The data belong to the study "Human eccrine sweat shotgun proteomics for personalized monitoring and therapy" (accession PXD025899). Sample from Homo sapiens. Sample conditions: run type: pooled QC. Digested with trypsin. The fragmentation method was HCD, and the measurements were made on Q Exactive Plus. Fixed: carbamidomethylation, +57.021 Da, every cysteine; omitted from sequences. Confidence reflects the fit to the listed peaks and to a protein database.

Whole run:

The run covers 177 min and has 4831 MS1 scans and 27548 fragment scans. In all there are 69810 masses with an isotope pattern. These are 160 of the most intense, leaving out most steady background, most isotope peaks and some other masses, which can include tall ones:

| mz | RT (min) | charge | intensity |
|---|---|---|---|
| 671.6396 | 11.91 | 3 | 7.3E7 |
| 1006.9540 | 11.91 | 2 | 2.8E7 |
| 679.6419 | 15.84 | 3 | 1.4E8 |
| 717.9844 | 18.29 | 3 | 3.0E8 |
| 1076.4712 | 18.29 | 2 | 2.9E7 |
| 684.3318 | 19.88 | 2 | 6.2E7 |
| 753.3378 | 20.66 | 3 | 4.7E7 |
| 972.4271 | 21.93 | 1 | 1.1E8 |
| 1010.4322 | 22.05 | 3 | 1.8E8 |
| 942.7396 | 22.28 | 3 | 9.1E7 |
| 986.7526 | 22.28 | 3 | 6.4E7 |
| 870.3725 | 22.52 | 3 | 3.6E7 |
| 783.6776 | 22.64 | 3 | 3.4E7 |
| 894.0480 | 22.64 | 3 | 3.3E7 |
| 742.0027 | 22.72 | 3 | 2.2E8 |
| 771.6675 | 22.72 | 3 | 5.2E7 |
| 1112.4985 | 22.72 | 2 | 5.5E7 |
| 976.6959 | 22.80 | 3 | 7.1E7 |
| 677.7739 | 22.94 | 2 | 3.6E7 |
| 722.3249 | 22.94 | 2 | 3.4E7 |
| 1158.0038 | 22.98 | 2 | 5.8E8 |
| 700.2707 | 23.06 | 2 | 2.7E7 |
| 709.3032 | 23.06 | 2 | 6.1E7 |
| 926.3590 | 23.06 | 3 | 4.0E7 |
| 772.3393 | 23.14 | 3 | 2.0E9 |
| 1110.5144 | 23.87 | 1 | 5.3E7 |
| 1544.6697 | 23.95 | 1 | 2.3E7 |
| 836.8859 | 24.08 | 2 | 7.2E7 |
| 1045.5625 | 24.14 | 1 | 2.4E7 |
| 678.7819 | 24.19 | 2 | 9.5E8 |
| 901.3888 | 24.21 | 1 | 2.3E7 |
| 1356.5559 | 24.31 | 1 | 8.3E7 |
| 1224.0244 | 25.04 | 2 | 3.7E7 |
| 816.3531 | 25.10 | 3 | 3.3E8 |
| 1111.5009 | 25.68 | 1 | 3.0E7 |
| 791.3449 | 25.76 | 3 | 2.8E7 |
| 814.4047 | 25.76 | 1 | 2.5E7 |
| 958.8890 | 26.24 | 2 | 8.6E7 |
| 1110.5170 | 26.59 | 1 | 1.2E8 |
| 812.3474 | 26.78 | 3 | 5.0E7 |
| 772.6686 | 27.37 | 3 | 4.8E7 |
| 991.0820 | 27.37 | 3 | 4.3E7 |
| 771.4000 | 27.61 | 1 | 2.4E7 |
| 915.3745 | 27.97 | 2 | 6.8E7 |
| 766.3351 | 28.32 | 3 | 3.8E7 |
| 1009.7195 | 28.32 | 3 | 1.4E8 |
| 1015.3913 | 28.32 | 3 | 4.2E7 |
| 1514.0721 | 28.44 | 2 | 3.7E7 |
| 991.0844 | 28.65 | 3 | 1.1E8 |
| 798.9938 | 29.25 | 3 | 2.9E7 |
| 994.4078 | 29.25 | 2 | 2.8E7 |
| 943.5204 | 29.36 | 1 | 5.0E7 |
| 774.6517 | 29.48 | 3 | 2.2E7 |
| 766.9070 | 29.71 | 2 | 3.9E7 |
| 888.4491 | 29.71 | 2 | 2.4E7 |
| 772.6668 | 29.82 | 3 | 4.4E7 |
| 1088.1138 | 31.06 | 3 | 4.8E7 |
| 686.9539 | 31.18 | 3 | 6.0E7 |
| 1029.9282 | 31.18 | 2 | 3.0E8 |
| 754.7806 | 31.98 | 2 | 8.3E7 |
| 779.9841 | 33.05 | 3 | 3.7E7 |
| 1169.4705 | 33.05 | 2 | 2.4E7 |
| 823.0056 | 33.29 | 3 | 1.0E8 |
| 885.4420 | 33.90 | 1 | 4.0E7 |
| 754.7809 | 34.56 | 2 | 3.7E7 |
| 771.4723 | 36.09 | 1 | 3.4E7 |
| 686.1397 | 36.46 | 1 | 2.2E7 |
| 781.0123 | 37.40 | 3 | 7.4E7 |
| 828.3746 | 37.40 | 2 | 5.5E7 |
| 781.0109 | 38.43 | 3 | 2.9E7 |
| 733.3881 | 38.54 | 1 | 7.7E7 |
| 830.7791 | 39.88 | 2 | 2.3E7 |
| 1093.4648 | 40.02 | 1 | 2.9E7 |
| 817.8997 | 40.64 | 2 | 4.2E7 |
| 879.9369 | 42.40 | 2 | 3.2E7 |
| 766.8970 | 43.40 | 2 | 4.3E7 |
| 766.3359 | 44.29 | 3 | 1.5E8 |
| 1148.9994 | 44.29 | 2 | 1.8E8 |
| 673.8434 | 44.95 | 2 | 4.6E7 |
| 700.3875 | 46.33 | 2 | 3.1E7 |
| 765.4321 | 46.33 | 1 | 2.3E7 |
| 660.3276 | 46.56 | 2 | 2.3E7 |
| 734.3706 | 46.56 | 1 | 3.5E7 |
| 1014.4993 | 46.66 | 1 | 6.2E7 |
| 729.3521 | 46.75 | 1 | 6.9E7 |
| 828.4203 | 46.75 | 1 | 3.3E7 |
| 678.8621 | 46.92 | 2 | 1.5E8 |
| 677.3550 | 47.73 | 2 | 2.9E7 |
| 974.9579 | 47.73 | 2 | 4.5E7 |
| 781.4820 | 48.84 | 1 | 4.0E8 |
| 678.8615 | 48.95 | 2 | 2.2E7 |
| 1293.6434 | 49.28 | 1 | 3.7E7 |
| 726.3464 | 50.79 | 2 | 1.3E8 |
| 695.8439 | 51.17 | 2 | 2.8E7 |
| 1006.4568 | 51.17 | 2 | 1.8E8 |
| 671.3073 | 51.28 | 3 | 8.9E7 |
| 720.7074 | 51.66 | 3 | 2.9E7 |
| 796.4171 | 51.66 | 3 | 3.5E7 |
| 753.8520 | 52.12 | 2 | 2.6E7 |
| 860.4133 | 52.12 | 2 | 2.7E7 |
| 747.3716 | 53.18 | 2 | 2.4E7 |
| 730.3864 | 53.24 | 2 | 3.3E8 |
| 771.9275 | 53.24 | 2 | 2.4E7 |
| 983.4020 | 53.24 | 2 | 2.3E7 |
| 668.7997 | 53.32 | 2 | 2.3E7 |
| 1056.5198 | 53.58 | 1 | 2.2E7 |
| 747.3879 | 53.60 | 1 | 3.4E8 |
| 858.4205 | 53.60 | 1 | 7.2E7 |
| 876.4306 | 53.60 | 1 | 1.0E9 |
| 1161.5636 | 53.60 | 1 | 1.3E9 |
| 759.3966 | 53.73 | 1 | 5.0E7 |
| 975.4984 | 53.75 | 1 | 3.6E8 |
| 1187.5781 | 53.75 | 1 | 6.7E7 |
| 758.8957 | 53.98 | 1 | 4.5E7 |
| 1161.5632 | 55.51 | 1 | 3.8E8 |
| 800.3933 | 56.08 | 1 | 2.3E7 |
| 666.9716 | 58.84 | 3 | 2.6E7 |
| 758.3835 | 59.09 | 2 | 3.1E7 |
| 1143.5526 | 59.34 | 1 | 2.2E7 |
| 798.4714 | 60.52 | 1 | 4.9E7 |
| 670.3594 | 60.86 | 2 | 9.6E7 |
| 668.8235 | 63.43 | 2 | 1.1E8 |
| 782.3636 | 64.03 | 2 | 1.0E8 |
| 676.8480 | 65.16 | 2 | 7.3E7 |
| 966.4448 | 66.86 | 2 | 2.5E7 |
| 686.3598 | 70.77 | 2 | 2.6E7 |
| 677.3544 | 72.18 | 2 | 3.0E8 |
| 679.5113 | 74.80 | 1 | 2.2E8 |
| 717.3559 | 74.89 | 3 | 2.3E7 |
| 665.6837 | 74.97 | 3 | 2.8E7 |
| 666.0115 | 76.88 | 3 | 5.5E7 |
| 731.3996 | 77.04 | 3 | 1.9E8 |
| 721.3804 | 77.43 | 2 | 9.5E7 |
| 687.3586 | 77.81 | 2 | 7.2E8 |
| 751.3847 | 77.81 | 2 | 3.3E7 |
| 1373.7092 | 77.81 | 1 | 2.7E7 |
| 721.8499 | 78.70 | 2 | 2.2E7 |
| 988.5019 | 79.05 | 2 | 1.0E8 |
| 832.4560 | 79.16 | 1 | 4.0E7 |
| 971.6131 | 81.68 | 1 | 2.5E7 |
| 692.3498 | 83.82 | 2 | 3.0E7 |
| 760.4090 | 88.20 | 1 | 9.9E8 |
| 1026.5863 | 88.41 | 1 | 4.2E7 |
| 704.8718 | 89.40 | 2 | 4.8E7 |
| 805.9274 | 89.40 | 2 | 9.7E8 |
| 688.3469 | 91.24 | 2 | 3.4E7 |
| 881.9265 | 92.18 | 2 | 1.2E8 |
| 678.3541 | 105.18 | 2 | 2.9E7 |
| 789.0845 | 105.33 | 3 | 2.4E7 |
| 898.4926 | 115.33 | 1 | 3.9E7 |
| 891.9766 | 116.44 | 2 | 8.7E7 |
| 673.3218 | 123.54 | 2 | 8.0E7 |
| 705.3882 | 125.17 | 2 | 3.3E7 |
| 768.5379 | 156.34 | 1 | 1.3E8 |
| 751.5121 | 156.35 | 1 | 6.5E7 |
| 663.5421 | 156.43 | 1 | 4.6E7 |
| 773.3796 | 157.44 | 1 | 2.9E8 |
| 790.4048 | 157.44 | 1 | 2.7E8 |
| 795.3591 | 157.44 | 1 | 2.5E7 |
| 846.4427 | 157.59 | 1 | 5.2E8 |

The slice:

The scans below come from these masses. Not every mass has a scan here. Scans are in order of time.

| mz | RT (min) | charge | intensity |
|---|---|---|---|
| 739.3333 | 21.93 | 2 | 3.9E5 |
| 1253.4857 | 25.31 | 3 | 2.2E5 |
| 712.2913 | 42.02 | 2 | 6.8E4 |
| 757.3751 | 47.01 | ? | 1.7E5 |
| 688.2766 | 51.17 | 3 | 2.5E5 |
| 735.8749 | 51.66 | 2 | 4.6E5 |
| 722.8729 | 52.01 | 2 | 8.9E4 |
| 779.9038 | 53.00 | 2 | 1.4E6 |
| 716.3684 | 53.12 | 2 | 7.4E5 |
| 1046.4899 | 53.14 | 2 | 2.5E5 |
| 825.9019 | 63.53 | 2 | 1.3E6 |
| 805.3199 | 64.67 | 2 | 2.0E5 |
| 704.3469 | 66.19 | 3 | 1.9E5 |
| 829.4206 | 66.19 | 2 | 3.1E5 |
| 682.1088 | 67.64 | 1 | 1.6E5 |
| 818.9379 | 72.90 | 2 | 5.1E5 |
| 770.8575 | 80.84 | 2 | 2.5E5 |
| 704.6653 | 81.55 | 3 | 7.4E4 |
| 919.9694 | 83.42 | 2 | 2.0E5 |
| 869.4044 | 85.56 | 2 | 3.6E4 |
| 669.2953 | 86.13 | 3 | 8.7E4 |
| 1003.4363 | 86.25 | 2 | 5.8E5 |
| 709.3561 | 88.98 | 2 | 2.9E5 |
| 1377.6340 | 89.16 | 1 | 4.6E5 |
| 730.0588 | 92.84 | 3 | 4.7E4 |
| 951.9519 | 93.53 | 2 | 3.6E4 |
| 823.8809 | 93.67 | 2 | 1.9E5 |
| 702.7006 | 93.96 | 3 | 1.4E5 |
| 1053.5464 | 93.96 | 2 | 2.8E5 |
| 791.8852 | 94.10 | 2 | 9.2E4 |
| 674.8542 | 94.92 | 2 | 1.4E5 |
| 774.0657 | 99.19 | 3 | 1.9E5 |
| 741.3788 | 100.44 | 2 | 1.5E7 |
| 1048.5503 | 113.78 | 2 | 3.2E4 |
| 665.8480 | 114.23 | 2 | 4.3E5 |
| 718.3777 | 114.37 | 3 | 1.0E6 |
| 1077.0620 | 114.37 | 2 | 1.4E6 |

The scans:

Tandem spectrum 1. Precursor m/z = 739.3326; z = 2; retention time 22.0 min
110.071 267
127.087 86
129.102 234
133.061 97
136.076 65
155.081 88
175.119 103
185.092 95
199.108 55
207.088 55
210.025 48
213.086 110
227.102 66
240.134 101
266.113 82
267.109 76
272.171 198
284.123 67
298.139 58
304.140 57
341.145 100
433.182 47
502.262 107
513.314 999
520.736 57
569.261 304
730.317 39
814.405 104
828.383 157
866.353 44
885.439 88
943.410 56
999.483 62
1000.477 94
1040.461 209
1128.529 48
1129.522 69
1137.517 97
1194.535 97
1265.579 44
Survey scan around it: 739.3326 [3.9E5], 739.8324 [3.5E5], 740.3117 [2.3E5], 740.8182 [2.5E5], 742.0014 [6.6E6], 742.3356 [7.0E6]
Fragment ions:
ion	m/z
y1	175.12
y2	272.17
y4	502.26
y8	828.38
y9	943.41
y10	1040.46
y10^2+	520.74
y11	1137.52
y11^2+	569.26
y12	1194.54
y13	1265.58
b2	213.09
b3	284.12
b4	341.15
b3-H2O	266.11
a2	185.09
ID: DPAGPPDGGPDTEPR (confidence 0.99)

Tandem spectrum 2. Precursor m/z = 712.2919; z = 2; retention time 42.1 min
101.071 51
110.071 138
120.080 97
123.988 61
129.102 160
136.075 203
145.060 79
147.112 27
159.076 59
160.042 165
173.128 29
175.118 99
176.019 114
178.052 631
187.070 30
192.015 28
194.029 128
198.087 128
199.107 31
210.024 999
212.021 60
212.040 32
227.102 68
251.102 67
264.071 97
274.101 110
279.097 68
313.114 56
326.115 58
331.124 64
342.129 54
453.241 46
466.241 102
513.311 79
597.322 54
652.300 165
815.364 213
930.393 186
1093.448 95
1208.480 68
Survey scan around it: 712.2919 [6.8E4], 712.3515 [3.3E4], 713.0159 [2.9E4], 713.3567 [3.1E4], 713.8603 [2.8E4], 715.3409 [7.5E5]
Fragment ions:
ion	m/z
y1	175.12
y4	466.24
y6	652.30
y7	815.36
y8	930.39
y9	1093.45
y10	1208.48
b2	145.06
b4	331.12
b3-H2O	198.09
b4-H2O	313.11
int. SAD	274.10
Imm-F	120.08
Imm-Y	136.08
ID: GSADYDYGESGFR (confidence 0.99)

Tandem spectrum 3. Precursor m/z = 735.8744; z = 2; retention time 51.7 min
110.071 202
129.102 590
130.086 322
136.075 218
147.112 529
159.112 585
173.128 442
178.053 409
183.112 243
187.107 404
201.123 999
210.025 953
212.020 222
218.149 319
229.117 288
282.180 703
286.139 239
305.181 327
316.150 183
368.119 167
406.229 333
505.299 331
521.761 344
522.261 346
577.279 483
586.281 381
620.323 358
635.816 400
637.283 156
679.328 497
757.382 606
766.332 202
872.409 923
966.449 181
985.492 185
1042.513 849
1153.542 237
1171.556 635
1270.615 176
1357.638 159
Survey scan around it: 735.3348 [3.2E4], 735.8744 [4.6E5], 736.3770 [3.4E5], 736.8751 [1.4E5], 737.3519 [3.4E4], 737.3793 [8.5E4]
Fragment ions:
ion	m/z
y1	147.11
y2	218.15
y3	305.18
y4	406.23
y5	505.30
y6	620.32
y7	757.38
y8	872.41
y9	985.49
y10	1042.51
y10^2+	521.76
y11	1171.56
y11^2+	586.28
y12	1270.62
y12^2+	635.82
y13^2+	679.33
b2	201.12
b9	966.45
y1-H2O	129.10
y1-NH3	130.09
y11-H2O	1153.54
y11-H2O^2+	577.28
b2-H2O	183.11
b3-H2O	282.18
a2	173.13
int. SV-CO	159.11
int. SV	187.11
int. VE	229.12
int. VEG	286.14
int. SVE	316.15
int. DHD	368.12
Imm-H	110.07
y10^2+ iso1	522.26
ID: ISVEGIDHDVTSAK (confidence 0.99)

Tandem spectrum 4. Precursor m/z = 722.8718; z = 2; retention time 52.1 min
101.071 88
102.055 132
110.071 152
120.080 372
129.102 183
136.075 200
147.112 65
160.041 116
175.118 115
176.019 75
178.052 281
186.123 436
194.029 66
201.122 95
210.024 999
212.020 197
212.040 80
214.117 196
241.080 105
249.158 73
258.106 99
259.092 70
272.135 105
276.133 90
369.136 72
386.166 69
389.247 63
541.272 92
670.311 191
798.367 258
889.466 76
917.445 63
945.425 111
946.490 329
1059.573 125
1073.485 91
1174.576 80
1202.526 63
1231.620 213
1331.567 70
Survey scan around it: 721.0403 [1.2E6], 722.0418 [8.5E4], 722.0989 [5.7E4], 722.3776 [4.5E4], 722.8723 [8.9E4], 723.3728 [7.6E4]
Fragment ions:
ion	m/z
y1	175.12
y3	389.25
y8	889.47
y9	946.49
y10	1059.57
y12	1231.62
b2	214.12
b4	386.17
b4-NH3	369.14
a2	186.12
Imm-E	102.06
ID: NVGDIGGNETVTLR (confidence 0.90)

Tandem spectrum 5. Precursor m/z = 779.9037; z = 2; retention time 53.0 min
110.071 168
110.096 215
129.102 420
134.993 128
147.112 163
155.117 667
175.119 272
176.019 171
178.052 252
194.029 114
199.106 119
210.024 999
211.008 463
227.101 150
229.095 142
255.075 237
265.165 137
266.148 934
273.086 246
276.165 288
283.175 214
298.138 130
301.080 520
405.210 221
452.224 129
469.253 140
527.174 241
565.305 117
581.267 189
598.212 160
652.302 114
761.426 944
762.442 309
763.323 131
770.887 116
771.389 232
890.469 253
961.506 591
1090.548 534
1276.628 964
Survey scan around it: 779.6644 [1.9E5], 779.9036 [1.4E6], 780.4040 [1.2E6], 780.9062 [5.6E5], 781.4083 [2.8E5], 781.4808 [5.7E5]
Fragment ions:
ion	m/z
y1	175.12
y4	565.31
y6	761.43
y7	890.47
y8	961.51
y9	1090.55
y10	1276.63
b2	283.18
b3	469.25
b2-H2O	265.17
b2-NH3	266.15
b3-NH3	452.22
b4-NH3	581.27
b5-NH3	652.30
prec-NH3^2+	771.39
int. EP-CO	199.11
int. EP	227.10
int. AEP	298.14
ID: [Delta:H(2)C(2)]-QKWEAEPVYVQR (confidence 0.60); alternatively other (confidence 0.40)

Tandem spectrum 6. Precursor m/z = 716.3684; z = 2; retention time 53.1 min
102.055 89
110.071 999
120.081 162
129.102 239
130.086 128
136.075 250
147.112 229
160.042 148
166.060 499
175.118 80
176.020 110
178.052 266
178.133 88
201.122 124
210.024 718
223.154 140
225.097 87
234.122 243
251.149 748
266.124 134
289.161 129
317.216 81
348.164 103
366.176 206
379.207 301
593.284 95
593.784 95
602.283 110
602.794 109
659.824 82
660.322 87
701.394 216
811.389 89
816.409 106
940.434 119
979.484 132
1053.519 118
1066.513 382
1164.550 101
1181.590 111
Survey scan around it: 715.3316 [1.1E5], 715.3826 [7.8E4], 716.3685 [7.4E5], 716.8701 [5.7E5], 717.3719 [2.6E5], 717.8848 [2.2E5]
Fragment ions:
ion	m/z
y1	147.11
y3	317.22
y7	811.39
y8	940.43
y9	1053.52
y10	1181.59
y11^2+	659.82
b2	251.15
b3	379.21
b10^2+	593.78
y1-H2O	129.10
y1-NH3	130.09
y10-NH3	1164.55
a2	223.15
int. HQ	266.12
Imm-E	102.06
Imm-H	110.07
Imm-Y	136.08
y11^2+ iso1	660.32
ID: IHQIEYAMEAVK (confidence 0.99)

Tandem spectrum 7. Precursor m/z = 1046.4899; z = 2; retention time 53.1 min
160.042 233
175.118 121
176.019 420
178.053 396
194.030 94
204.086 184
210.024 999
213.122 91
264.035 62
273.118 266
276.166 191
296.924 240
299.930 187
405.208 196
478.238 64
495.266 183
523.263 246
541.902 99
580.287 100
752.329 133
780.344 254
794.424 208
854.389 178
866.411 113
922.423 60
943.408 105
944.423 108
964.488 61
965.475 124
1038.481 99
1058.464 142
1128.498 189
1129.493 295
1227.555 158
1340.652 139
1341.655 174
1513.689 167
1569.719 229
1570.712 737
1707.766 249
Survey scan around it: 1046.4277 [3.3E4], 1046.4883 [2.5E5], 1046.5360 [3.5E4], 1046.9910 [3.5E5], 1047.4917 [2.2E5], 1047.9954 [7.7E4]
Fragment ions:
ion	m/z
y1	175.12
y2	276.17
y3	405.21
y6	780.34
y7	943.41
y9	1128.50
y10	1227.56
y11	1340.65
y14	1569.72
b3	273.12
b5	523.26
b6	580.29
b8	752.33
b10	964.49
a5	495.27
y11 iso1	1341.66
ID: SANLHGGDLVANYPYDETR (confidence 0.99)

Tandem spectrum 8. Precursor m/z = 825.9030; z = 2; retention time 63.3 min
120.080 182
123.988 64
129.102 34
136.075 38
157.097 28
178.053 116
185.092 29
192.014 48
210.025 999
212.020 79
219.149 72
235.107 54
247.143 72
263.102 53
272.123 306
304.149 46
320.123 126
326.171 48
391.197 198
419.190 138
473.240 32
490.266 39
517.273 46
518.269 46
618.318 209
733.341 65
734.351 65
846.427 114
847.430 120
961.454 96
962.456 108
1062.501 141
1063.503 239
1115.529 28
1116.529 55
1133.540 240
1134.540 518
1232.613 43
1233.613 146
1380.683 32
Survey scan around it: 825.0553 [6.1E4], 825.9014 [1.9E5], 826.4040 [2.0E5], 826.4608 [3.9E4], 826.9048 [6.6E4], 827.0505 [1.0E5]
Fragment ions:
ion	m/z
y3	304.15
y5	517.27
y6	618.32
y7	733.34
y8	846.43
y9	961.45
y10	1062.50
y11	1133.54
y12	1232.61
b2	157.10
b3	272.12
b4	419.19
y11-H2O	1115.53
a2	129.10
a4	391.20
int. PS	185.09
int. FV-CO	219.15
int. DF-CO	235.11
int. FV	247.14
int. DF	263.10
int. GDF	320.12
Imm-F	120.08
y8 iso1	847.43
y9 iso1	962.46
ID: VGDFVATDLDTGRPST (confidence 0.99)

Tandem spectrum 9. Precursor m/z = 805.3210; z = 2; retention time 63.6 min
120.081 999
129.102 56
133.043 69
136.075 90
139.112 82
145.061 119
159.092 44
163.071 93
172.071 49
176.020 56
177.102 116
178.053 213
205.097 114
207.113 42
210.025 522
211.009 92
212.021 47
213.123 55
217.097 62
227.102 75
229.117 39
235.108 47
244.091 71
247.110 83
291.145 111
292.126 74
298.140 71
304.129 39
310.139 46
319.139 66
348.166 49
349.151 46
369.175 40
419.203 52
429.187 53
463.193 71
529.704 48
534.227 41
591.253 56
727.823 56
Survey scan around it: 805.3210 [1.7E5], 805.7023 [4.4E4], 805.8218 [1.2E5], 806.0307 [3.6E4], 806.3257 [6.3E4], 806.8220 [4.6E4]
Fragment ions:
ion	m/z
y2	163.07
y3	310.14
b2	235.11
y2-H2O	145.06
y3-H2O	292.13
y4-H2O	349.15
y6-H2O	463.19
y7-H2O	534.23
y8-H2O	591.25
b2-H2O	217.10
b3-H2O	304.13
a2	207.11
int. GGG	172.07
int. FG-CO	177.10
int. FG	205.10
int. GGGF	319.14
Imm-F	120.08
Imm-C(cam)	133.04
ID: FSSCGGGGGSFGAGGGFGS (confidence 0.60); alternatively other (confidence 0.40)

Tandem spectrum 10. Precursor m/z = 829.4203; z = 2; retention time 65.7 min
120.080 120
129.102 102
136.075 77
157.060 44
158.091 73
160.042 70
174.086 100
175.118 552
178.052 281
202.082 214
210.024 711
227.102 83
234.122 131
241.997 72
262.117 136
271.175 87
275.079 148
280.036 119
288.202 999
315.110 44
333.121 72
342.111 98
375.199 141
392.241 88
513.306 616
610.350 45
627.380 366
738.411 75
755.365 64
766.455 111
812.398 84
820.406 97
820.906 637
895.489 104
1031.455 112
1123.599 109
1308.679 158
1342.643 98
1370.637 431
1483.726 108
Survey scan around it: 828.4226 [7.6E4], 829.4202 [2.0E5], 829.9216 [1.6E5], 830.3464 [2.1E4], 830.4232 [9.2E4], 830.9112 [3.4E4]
Fragment ions:
ion	m/z
y1	175.12
y2	288.20
y5	627.38
y8^2+	513.31
b2	202.08
b3	333.12
b9	1031.46
b12	1370.64
b13	1483.73
y1-NH3	158.09
y2-NH3	271.18
y5-NH3	610.35
y6-NH3	766.46
y7-NH3	895.49
y9-NH3	1123.60
y11-NH3	1308.68
b3-H2O	315.11
a2	174.09
a12	1342.64
prec-H2O^2+	820.41
prec-NH3^2+	820.91
ID: NSMGQDLERPLELR (confidence 0.90)

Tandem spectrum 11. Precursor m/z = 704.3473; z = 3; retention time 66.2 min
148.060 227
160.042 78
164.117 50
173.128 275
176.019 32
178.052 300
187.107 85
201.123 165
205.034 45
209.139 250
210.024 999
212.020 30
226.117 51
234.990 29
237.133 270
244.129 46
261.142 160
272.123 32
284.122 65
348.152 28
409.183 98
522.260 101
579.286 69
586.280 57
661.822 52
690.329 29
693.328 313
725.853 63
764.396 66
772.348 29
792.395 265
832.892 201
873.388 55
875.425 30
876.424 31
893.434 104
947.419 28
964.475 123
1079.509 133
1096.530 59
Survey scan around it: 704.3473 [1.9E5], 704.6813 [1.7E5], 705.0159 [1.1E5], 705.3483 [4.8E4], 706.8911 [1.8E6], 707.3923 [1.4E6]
Fragment ions:
ion	m/z
y1	148.06
y2	261.14
b2	237.13
b4	409.18
b5	522.26
b6	579.29
b7	693.33
b8	792.40
b9	893.43
b10	964.48
b11	1079.51
b13^2+	661.82
b14^2+	690.33
b17^2+	832.89
b9-H2O	875.43
b9-NH3	876.42
a2	209.14
a8	764.40
int. VT-CO	173.13
int. VS	187.11
int. VT	201.12
int. DK	244.13
int. VGD	272.12
ID: HVGDLGNVTADKDGVADVSIE (confidence 0.99)

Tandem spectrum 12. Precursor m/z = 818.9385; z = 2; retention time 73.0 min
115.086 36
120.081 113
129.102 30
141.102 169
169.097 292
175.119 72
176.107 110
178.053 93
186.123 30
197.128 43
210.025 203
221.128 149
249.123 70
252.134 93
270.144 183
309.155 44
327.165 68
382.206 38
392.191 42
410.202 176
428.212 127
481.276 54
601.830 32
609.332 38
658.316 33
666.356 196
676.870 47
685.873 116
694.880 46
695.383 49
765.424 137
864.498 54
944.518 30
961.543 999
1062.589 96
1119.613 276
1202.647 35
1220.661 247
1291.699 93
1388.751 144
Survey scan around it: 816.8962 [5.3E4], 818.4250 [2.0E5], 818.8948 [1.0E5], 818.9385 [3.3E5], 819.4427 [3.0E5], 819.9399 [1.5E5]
Fragment ions:
ion	m/z
y1	175.12
y5	609.33
y6	666.36
y7	765.42
y8	864.50
y9	961.54
y9^2+	481.28
y10	1062.59
y11	1119.61
y12	1220.66
y13	1291.70
y14	1388.75
y14^2+	694.88
b2	249.12
y9-NH3	944.52
y12-H2O	1202.65
y12-H2O^2+	601.83
y14-H2O^2+	685.87
b7-H2O	658.32
a2	221.13
int. PA-CO	141.10
int. PA	169.10
int. PV	197.13
int. TPA-H2O	252.13
int. TPA	270.14
int. PATG	327.17
int. PATGT	428.21
Imm-F	120.08
y14^2+ iso1	695.38
ID: FTPATGTPVVGGLTYR (confidence 0.99)

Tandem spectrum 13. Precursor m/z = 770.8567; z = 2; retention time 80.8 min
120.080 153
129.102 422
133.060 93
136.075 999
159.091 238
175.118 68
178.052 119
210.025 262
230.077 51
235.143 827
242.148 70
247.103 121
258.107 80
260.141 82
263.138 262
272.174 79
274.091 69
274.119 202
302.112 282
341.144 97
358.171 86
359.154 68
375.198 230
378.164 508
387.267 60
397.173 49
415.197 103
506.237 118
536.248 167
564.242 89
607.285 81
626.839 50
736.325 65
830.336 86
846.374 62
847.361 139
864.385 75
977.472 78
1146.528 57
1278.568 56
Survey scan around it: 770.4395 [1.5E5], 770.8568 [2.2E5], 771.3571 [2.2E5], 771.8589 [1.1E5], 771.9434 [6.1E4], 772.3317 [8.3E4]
Fragment ions:
ion	m/z
y1	133.06
y2	247.10
y3	375.20
y4	506.24
y5	607.29
y6	736.33
y7	864.39
y8	977.47
y10	1278.57
b2	263.14
b3	378.16
b4	564.24
y2-NH3	230.08
y3-NH3	358.17
y7-H2O	846.37
y7-NH3	847.36
y9-NH3	1146.53
a2	235.14
a4	536.25
int. IQ	242.15
int. QE	258.11
int. MK	260.14
int. DW-CO	274.12
int. DW	302.11
int. QET-H2O	341.14
int. QET	359.15
int. DWI	415.20
Imm-Y	136.08
Imm-W	159.09
ID: YVDWIQETMKNN (confidence 0.99)

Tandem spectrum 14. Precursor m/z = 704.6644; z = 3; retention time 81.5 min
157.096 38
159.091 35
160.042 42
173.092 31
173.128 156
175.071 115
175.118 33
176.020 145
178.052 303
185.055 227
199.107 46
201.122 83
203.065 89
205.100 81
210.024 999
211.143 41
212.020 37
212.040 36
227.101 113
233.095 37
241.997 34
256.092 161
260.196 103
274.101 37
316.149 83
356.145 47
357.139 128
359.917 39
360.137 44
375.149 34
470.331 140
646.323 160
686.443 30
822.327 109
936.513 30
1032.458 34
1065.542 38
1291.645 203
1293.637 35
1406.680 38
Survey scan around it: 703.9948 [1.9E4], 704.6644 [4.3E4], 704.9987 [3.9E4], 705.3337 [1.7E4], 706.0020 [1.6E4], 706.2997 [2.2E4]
Fragment ions:
ion	m/z
y2	260.20
y4	470.33
y8	936.51
y9	1065.54
y11	1291.65
y11^2+	646.32
y12	1406.68
b2	203.07
b3	274.10
b4	375.15
b2-H2O	185.06
b3-H2O	256.09
b4-H2O	357.14
a2	175.07
int. SLD	316.15
int. PEE	356.15
ID: DSATMSLDPEEEAEHPIKI (confidence 0.99)

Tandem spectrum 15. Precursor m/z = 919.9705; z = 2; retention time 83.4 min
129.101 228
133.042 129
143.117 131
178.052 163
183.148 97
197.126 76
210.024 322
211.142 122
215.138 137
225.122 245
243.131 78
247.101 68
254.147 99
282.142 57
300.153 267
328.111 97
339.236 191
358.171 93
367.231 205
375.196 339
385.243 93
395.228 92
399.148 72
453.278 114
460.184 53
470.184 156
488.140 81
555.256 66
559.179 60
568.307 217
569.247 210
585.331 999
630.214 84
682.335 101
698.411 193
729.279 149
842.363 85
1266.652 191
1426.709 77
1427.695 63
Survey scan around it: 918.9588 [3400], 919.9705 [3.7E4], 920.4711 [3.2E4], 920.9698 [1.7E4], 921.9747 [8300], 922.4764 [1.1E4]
Fragment ions:
ion	m/z
y2	247.10
y3	375.20
y5	585.33
y6	698.41
y12	1266.65
b2	243.13
b3	300.15
y3-NH3	358.17
y5-NH3	568.31
b2-H2O	225.12
b3-H2O	282.14
b4-H2O	395.23
b5-H2O	555.26
a2	215.14
int. IP-CO	183.15
int. IP	211.14
int. PDD	328.11
int. PIK	339.24
int. PDDA	399.15
int. PIKN	453.28
int. PDDAA	470.18
int. CPDD	488.14
int. PDDAAV	569.25
Imm-C(cam)	133.04
ID: ELGICPDDAAVIPIKNN (confidence 0.99)

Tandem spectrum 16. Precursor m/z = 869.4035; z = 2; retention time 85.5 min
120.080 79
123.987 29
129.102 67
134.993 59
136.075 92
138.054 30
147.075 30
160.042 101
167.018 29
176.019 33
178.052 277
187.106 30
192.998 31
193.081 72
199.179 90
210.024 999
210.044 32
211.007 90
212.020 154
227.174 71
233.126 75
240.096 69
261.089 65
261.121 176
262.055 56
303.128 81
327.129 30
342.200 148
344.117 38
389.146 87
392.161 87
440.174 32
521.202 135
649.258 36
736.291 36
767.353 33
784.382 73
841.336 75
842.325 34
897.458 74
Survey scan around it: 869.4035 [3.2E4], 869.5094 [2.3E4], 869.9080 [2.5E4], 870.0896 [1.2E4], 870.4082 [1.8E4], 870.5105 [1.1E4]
Fragment ions:
ion	m/z
y2	193.08
y7	841.34
b2	227.17
b3	342.20
b7	784.38
b8	897.46
y3-H2O	303.13
b7-NH3	767.35
a2	199.18
int. NDN	344.12
int. MEQ	389.15
int. PYM	392.16
int. PYME	521.20
int. PYMEQ	649.26
int. PYMEQS	736.29
Imm-Y	136.08
ID: ILDVNDNIPYMEQSS (confidence 0.90)

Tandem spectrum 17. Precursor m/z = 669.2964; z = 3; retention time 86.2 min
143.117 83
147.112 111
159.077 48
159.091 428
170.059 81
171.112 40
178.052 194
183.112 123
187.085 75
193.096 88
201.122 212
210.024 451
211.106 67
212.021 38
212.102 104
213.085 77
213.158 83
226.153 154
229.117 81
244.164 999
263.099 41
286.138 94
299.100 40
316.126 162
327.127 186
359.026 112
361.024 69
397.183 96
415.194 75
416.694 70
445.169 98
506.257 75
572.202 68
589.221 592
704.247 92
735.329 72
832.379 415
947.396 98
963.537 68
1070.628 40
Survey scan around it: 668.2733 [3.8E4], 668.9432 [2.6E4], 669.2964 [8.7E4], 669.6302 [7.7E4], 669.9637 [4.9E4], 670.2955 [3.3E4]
Fragment ions:
ion	m/z
y1	147.11
y2	244.16
y4	506.26
y6	735.33
y7	832.38
y7^2+	416.69
y8	947.40
b2	229.12
b3	415.19
y2-H2O	226.15
b2-H2O	211.11
b3-H2O	397.18
a2	201.12
int. GL-CO	143.12
int. GL	171.11
int. PN	212.10
int. DP	213.09
int. DF	263.10
int. DGL	286.14
int. WE	316.13
int. DPN	327.13
int. WEE	445.17
int. PNDFD	589.22
Imm-W	159.09
ID: EVWEETDGLDPNDFDPK (confidence 0.99)

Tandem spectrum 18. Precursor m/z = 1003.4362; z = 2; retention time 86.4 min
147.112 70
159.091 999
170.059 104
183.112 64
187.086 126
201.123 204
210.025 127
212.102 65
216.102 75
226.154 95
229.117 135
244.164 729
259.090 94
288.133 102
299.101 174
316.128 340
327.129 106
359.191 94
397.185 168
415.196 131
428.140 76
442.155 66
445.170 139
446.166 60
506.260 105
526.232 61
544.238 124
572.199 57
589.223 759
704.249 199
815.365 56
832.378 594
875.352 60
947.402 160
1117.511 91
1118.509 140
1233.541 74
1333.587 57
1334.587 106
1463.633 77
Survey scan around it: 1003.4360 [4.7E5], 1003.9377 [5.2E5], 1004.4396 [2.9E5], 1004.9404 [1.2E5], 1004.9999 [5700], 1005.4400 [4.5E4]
The same neutral mass as scan 17, at another charge and at about the same time. The peaks in common include scan 17's b2, b3, y1, y2, y4, y7 and y8.
Fragment ions:
ion	m/z
y1	147.11
y2	244.16
y3	359.19
y4	506.26
y7	832.38
y8	947.40
y10	1117.51
y12	1333.59
b2	229.12
b3	415.20
b4	544.24
y2-H2O	226.15
b3-H2O	397.19
b4-H2O	526.23
a2	201.12
int. PN	212.10
int. EE	259.09
int. WE-CO	288.13
int. WE	316.13
int. DPN	327.13
int. DPND	442.16
int. WEE	445.17
int. PNDFD	589.22
Imm-W	159.09
ID: EVWEETDGLDPNDFDPK (confidence 0.99)

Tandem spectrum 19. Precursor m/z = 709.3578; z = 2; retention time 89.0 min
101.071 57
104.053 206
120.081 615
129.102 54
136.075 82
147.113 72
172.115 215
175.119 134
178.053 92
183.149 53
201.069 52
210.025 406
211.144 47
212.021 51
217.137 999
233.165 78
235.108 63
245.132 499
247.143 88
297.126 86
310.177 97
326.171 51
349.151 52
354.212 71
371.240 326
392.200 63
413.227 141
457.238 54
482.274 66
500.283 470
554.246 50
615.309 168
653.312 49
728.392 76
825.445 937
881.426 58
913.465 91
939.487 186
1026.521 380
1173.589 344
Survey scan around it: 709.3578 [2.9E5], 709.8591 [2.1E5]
Fragment ions:
ion	m/z
y1	175.12
y3	371.24
y4	500.28
y5	615.31
y6	728.39
y7	825.45
y7^2+	413.23
y8	939.49
y9	1026.52
y10	1173.59
b2	245.13
b3	392.20
y3-NH3	354.21
y4-H2O	482.27
a2	217.14
int. PL-CO	183.15
int. PL	211.14
int. FS	235.11
int. PLD	326.17
int. FSN	349.15
Imm-M	104.05
Imm-F	120.08
ID: MLFSNPLDEPVR (confidence 0.99)

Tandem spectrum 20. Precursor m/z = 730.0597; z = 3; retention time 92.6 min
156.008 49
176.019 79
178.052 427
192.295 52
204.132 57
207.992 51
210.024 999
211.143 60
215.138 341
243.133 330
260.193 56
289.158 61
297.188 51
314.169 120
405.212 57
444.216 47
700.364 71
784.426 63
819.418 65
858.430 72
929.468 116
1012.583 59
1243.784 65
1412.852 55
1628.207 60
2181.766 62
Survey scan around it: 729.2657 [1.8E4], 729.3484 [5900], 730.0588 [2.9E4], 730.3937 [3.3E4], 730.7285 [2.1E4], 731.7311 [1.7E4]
Fragment ions:
ion	m/z
y2	260.19
y5	700.36
y7	858.43
y8	929.47
b2	243.13
b3	314.17
a2	215.14
ID: LEAVQYKTQVVAGTNYYIK (confidence 0.90)

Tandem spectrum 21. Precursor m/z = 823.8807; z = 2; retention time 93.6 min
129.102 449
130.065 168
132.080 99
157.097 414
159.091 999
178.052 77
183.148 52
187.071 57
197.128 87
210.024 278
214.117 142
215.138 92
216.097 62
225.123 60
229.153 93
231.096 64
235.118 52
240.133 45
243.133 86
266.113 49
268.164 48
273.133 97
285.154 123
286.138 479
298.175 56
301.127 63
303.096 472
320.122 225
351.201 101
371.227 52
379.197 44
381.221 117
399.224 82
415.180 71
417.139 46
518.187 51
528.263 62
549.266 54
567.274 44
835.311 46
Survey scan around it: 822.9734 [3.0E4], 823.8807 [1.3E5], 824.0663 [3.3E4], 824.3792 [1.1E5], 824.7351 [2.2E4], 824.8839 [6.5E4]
Fragment ions:
ion	m/z
y2	320.12
b2	157.10
b3	286.14
b4	399.22
b5	528.26
y3-NH3	417.14
y4-NH3	518.19
y7-NH3	835.31
b6-H2O	567.27
a2	129.10
a4	371.23
int. EG	187.07
int. EI-CO	215.14
int. TN	216.10
int. EI-H2O	225.12
int. TE	231.10
int. EI	243.13
int. GPL	268.16
int. NW-CO	273.13
int. PLS	298.18
int. NW	301.13
Imm-W	159.09
ID: GVEIEGPLSTETNWD (confidence 0.80); alternatively other (confidence 0.20)

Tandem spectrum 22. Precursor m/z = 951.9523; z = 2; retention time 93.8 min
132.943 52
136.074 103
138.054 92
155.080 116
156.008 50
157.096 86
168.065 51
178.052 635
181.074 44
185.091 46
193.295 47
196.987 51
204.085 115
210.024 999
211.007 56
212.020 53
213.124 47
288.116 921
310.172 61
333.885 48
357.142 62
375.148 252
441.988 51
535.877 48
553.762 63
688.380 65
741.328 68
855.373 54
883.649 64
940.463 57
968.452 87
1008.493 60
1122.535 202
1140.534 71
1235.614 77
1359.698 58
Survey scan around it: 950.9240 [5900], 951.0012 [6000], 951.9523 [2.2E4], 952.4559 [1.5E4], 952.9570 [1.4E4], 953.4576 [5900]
Fragment ions:
ion	m/z
y3	288.12
y4	375.15
b6	741.33
b8	855.37
b9	968.45
b11	1140.53
y4-H2O	357.14
b11-H2O	1122.54
b12-H2O	1235.61
a9	940.46
ID: TSQTWHGGIATIFQSPGD (confidence 0.90)

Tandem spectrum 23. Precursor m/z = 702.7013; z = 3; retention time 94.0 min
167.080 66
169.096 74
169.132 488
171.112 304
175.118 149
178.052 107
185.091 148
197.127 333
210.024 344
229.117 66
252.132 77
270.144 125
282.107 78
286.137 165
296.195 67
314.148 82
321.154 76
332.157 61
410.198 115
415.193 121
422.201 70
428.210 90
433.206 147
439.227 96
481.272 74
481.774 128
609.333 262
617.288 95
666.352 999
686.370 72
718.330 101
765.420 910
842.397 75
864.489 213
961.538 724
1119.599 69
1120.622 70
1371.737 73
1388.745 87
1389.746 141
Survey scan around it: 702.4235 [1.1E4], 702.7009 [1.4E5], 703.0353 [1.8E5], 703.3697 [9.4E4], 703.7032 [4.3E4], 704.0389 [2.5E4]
Relative to scan 12, the neutral mass is about 469.22 Da heavier. The peaks in common include that scan's y5, y6, y7, y8, y9, y9^2+, y11 and y14. Shifted by that mass: scan 12's b2 to 718.33 (b7 here).
Fragment ions:
ion	m/z
y1	175.12
y3	439.23
y5	609.33
y6	666.35
y7	765.42
y8	864.49
y9	961.54
y9^2+	481.27
y11	1119.60
y14	1388.75
b2	171.11
b3	286.14
b6	617.29
b7	718.33
y2-NH3	321.15
y3-NH3	422.20
int. PS-H2O	167.08
int. PA	169.10
int. PV-CO	169.13
int. PS	185.09
int. PV	197.13
int. LD	229.12
int. TPA-H2O	252.13
int. TPA	270.14
int. PVV	296.20
int. PSF-H2O	314.15
int. PSF	332.16
int. PATGT	428.21
int. PSFT	433.21
y14 iso1	1389.75
ID: GLDPSFTPATGTPVVGGLTYR (confidence 0.99)

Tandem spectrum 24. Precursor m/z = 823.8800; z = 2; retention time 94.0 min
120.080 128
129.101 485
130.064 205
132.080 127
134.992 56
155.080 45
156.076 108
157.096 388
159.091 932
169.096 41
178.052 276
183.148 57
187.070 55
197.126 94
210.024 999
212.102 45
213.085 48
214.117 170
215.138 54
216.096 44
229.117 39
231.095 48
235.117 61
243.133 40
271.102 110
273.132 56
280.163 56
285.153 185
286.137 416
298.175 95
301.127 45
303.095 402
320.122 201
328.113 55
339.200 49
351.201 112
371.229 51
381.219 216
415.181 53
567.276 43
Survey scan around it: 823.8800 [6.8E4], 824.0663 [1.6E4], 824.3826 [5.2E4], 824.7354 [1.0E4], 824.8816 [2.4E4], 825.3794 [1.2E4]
Fragment ions: no ion series assigned
ID: none found

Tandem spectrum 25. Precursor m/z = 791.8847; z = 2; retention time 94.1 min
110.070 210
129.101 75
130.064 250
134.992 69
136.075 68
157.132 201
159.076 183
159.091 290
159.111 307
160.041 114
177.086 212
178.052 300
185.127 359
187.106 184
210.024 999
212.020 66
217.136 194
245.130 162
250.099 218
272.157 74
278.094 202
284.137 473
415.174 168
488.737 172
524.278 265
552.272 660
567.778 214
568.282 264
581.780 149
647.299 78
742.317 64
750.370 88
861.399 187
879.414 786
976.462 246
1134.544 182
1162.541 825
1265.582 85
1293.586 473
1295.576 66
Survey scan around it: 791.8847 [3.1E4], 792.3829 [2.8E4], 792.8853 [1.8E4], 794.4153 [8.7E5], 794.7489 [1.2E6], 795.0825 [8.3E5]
Fragment ions:
ion	m/z
y2	177.09
b2	187.11
b5	552.27
b7	750.37
b8	879.41
b9	976.46
b9^2+	488.74
b10	1162.54
b10^2+	581.78
b11	1293.59
b11^2+	647.30
y2-H2O	159.08
y3-H2O	272.16
b8-H2O	861.40
a2	159.11
a5	524.28
a10	1134.54
a11	1265.58
int. LA-CO	157.13
int. LA	185.13
int. ML-CO	217.14
int. ML	245.13
int. PW	284.14
int. PWM	415.17
int. PTEPWM	742.32
Imm-H	110.07
Imm-W	159.09
ID: SVDLHPTEPWMLAS (confidence 0.99)

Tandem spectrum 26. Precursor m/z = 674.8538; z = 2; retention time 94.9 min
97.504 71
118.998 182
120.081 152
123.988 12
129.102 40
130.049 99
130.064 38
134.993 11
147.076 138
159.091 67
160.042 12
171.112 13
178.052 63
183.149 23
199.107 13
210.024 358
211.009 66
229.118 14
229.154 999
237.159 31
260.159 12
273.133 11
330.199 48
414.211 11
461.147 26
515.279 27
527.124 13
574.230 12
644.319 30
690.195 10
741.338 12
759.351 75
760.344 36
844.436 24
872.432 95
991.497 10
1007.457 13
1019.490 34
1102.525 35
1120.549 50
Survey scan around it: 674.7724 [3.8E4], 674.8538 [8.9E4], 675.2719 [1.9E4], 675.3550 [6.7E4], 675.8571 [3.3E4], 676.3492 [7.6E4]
Fragment ions:
ion	m/z
y2	229.15
y3	330.20
b5	515.28
b6	644.32
b7	759.35
b8	872.43
b9	1019.49
b10	1120.55
b7-H2O	741.34
b10-H2O	1102.53
a8	844.44
a9	991.50
int. GL	171.11
int. TP	199.11
int. DI	229.12
int. SEED	461.15
Imm-F	120.08
ID: KGLSEEDIFTPL (confidence 0.99)

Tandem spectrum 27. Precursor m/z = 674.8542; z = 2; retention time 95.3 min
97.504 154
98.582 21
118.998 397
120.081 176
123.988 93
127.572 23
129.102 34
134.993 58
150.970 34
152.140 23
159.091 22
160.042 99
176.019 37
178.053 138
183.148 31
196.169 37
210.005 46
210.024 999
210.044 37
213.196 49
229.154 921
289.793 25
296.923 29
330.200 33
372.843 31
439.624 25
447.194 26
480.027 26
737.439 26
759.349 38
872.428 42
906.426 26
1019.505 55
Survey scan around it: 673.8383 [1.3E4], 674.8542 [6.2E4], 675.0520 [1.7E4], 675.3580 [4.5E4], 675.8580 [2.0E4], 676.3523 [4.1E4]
The same precursor as scan 26 and at about the same time. The peaks in common include scan 26's b7, b8, b9, y2 and y3.
Fragment ions:
ion	m/z
y2	229.15
y3	330.20
b7	759.35
b8	872.43
b9	1019.51
Imm-F	120.08
ID: KGLSEEDIFTPL (confidence 0.75); alternatively other (confidence 0.25)

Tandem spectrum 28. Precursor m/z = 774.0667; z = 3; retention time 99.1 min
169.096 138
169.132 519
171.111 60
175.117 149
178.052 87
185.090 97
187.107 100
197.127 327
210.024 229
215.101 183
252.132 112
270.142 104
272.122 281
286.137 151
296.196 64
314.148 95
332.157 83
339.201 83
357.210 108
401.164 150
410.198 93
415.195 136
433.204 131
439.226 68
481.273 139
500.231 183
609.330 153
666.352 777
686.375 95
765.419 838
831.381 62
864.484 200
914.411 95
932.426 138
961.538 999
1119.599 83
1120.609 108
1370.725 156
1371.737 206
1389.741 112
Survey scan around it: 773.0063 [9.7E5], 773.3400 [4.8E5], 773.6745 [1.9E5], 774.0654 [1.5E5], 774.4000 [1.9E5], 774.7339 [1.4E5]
Compared with scan 23, this peptide measures about 214.10 Da heavier. Recurring here: that scan's y3, y5, y6, y7, y8, y9, y9^2+ and y11. Moved by the same mass: that scan's b3 to 500.23 (b5 here), b6 to 831.38 (b8 here), b7 to 932.43 (b9 here).
Fragment ions:
ion	m/z
y1	175.12
y3	439.23
y5	609.33
y6	666.35
y7	765.42
y8	864.48
y9	961.54
y9^2+	481.27
y11	1119.60
b2	215.10
b3	272.12
b5	500.23
b8	831.38
b9	932.43
y14-H2O	1370.73
b9-H2O	914.41
a2	187.11
int. PA	169.10
int. PV-CO	169.13
int. GL	171.11
int. PS	185.09
int. PV	197.13
int. TPA-H2O	252.13
int. TPA	270.14
int. DGL	286.14
int. PVV	296.20
int. PSF-H2O	314.15
int. PSF	332.16
int. DGLD	401.16
int. PSFT	433.20
y11 iso1	1120.61
y14-H2O iso1	1371.74
ID: VDGLDPSFTPATGTPVVGGLTYR (confidence 0.99)

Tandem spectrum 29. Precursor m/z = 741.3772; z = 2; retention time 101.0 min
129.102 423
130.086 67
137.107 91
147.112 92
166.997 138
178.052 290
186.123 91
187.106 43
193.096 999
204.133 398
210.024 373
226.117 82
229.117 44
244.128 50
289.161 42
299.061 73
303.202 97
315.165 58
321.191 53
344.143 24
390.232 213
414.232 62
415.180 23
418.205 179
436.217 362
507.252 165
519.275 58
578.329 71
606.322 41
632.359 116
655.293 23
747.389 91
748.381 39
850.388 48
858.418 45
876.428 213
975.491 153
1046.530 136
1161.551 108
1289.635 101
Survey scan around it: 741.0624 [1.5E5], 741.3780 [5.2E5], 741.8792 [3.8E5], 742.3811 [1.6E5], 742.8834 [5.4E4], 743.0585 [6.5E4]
Fragment ions: no ion series assigned
ID: no confident match

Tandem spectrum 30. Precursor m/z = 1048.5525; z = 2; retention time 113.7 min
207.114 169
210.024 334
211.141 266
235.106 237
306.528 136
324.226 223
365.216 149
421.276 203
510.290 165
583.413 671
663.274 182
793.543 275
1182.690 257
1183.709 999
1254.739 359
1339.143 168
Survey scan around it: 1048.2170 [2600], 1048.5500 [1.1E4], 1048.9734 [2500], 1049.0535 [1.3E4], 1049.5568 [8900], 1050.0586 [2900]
Fragment ions:
ion	m/z
y5	583.41
y7	793.54
y10	1182.69
b2	235.11
a2	207.11
int. LPL	324.23
ID: YATTADGYAPEYPLPLIIK (confidence 0.60); alternatively other (confidence 0.40)

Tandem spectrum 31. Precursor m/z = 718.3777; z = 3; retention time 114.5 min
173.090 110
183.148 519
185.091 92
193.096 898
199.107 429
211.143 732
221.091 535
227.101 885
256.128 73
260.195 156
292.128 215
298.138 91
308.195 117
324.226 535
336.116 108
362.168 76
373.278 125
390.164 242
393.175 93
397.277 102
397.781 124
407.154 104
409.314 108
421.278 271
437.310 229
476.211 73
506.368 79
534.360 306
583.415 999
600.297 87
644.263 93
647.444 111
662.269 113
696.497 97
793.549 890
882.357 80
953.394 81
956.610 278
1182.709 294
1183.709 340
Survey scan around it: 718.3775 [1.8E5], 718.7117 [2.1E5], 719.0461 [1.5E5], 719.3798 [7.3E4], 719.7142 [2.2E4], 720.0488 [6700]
Fragment ions:
ion	m/z
y2	260.20
y3	373.28
y5	583.42
y6	696.50
y7	793.55
y7^2+	397.28
y8	956.61
y10	1182.71
b2	221.09
b3	292.13
b4	393.18
b5-H2O	476.21
b7-H2O	662.27
b9-H2O	882.36
b10-H2O	953.39
a2	193.10
int. AT	173.09
int. PL-CO	183.15
int. PE-CO	199.11
int. PL	211.14
int. PE	227.10
int. APE	298.14
int. PLP	308.20
int. LPL	324.23
int. DGY	336.12
int. PEY	390.16
int. ADGY	407.15
int. PLPL	421.28
int. LPLI	437.31
int. PLPLI	534.36
int. PEYPL	600.30
int. PLPLII	647.44
y10 iso1	1183.71
ID: GYATTADGYAPEYPLPLIIK (confidence 0.99)

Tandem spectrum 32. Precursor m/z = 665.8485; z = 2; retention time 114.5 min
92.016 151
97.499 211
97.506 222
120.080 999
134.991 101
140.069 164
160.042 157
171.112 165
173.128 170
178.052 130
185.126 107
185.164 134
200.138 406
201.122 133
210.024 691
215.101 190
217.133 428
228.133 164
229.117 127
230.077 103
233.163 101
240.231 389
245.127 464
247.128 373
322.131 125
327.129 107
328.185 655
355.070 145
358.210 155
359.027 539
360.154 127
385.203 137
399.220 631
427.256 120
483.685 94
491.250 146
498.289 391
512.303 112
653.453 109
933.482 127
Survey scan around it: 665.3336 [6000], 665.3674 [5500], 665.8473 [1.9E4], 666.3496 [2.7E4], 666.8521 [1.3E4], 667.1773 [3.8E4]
Fragment ions:
ion	m/z
y2	247.13
y4	491.25
b2	215.10
b3	328.19
b4	427.26
b5	498.29
y2-H2O	229.12
int. NDP	327.13
int. PFI	358.21
int. DPF	360.15
int. DIVA	399.22
Imm-F	120.08
ID: VDIVAINDPFID (confidence 0.99)

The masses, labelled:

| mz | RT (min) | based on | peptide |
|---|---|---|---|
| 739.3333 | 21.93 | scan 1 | DPAGPPDGGPDTEPR |
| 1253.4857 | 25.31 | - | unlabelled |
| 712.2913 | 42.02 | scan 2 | GSADYDYGESGFR |
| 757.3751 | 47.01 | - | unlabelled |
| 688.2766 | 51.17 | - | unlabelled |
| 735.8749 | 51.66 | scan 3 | ISVEGIDHDVTSAK |
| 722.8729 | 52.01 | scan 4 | NVGDIGGNETVTLR |
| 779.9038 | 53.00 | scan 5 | [Delta:H(2)C(2)]-QKWEAEPVYVQR (uncertain) |
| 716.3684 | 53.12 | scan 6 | IHQIEYAMEAVK |
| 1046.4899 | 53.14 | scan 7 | SANLHGGDLVANYPYDETR |
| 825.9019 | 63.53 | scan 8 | VGDFVATDLDTGRPST |
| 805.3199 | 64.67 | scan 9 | FSSCGGGGGSFGAGGGFGS (uncertain) |
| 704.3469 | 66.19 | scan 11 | HVGDLGNVTADKDGVADVSIE |
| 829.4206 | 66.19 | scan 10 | NSMGQDLERPLELR |
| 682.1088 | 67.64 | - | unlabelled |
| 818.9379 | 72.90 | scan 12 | FTPATGTPVVGGLTYR |
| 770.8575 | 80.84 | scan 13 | YVDWIQETMKNN |
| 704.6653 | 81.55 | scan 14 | DSATMSLDPEEEAEHPIKI |
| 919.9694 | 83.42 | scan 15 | ELGICPDDAAVIPIKNN |
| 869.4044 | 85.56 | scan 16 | ILDVNDNIPYMEQSS |
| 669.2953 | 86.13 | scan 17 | EVWEETDGLDPNDFDPK |
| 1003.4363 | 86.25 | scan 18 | EVWEETDGLDPNDFDPK |
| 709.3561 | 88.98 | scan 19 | MLFSNPLDEPVR |
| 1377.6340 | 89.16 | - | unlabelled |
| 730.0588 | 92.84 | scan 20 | LEAVQYKTQVVAGTNYYIK |
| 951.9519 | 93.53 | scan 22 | TSQTWHGGIATIFQSPGD |
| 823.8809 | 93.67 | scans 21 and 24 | GVEIEGPLSTETNWD (uncertain) |
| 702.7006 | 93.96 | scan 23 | GLDPSFTPATGTPVVGGLTYR |
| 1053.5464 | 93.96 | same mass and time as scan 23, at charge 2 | GLDPSFTPATGTPVVGGLTYR |
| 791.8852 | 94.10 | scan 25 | SVDLHPTEPWMLAS |
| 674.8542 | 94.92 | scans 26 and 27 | KGLSEEDIFTPL |
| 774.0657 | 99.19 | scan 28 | VDGLDPSFTPATGTPVVGGLTYR |
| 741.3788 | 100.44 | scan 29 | unlabelled |
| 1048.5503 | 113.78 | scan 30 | YATTADGYAPEYPLPLIIK (uncertain) |
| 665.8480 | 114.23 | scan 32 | VDIVAINDPFID |
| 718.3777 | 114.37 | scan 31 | GYATTADGYAPEYPLPLIIK |
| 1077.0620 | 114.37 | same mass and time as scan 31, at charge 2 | GYATTADGYAPEYPLPLIIK |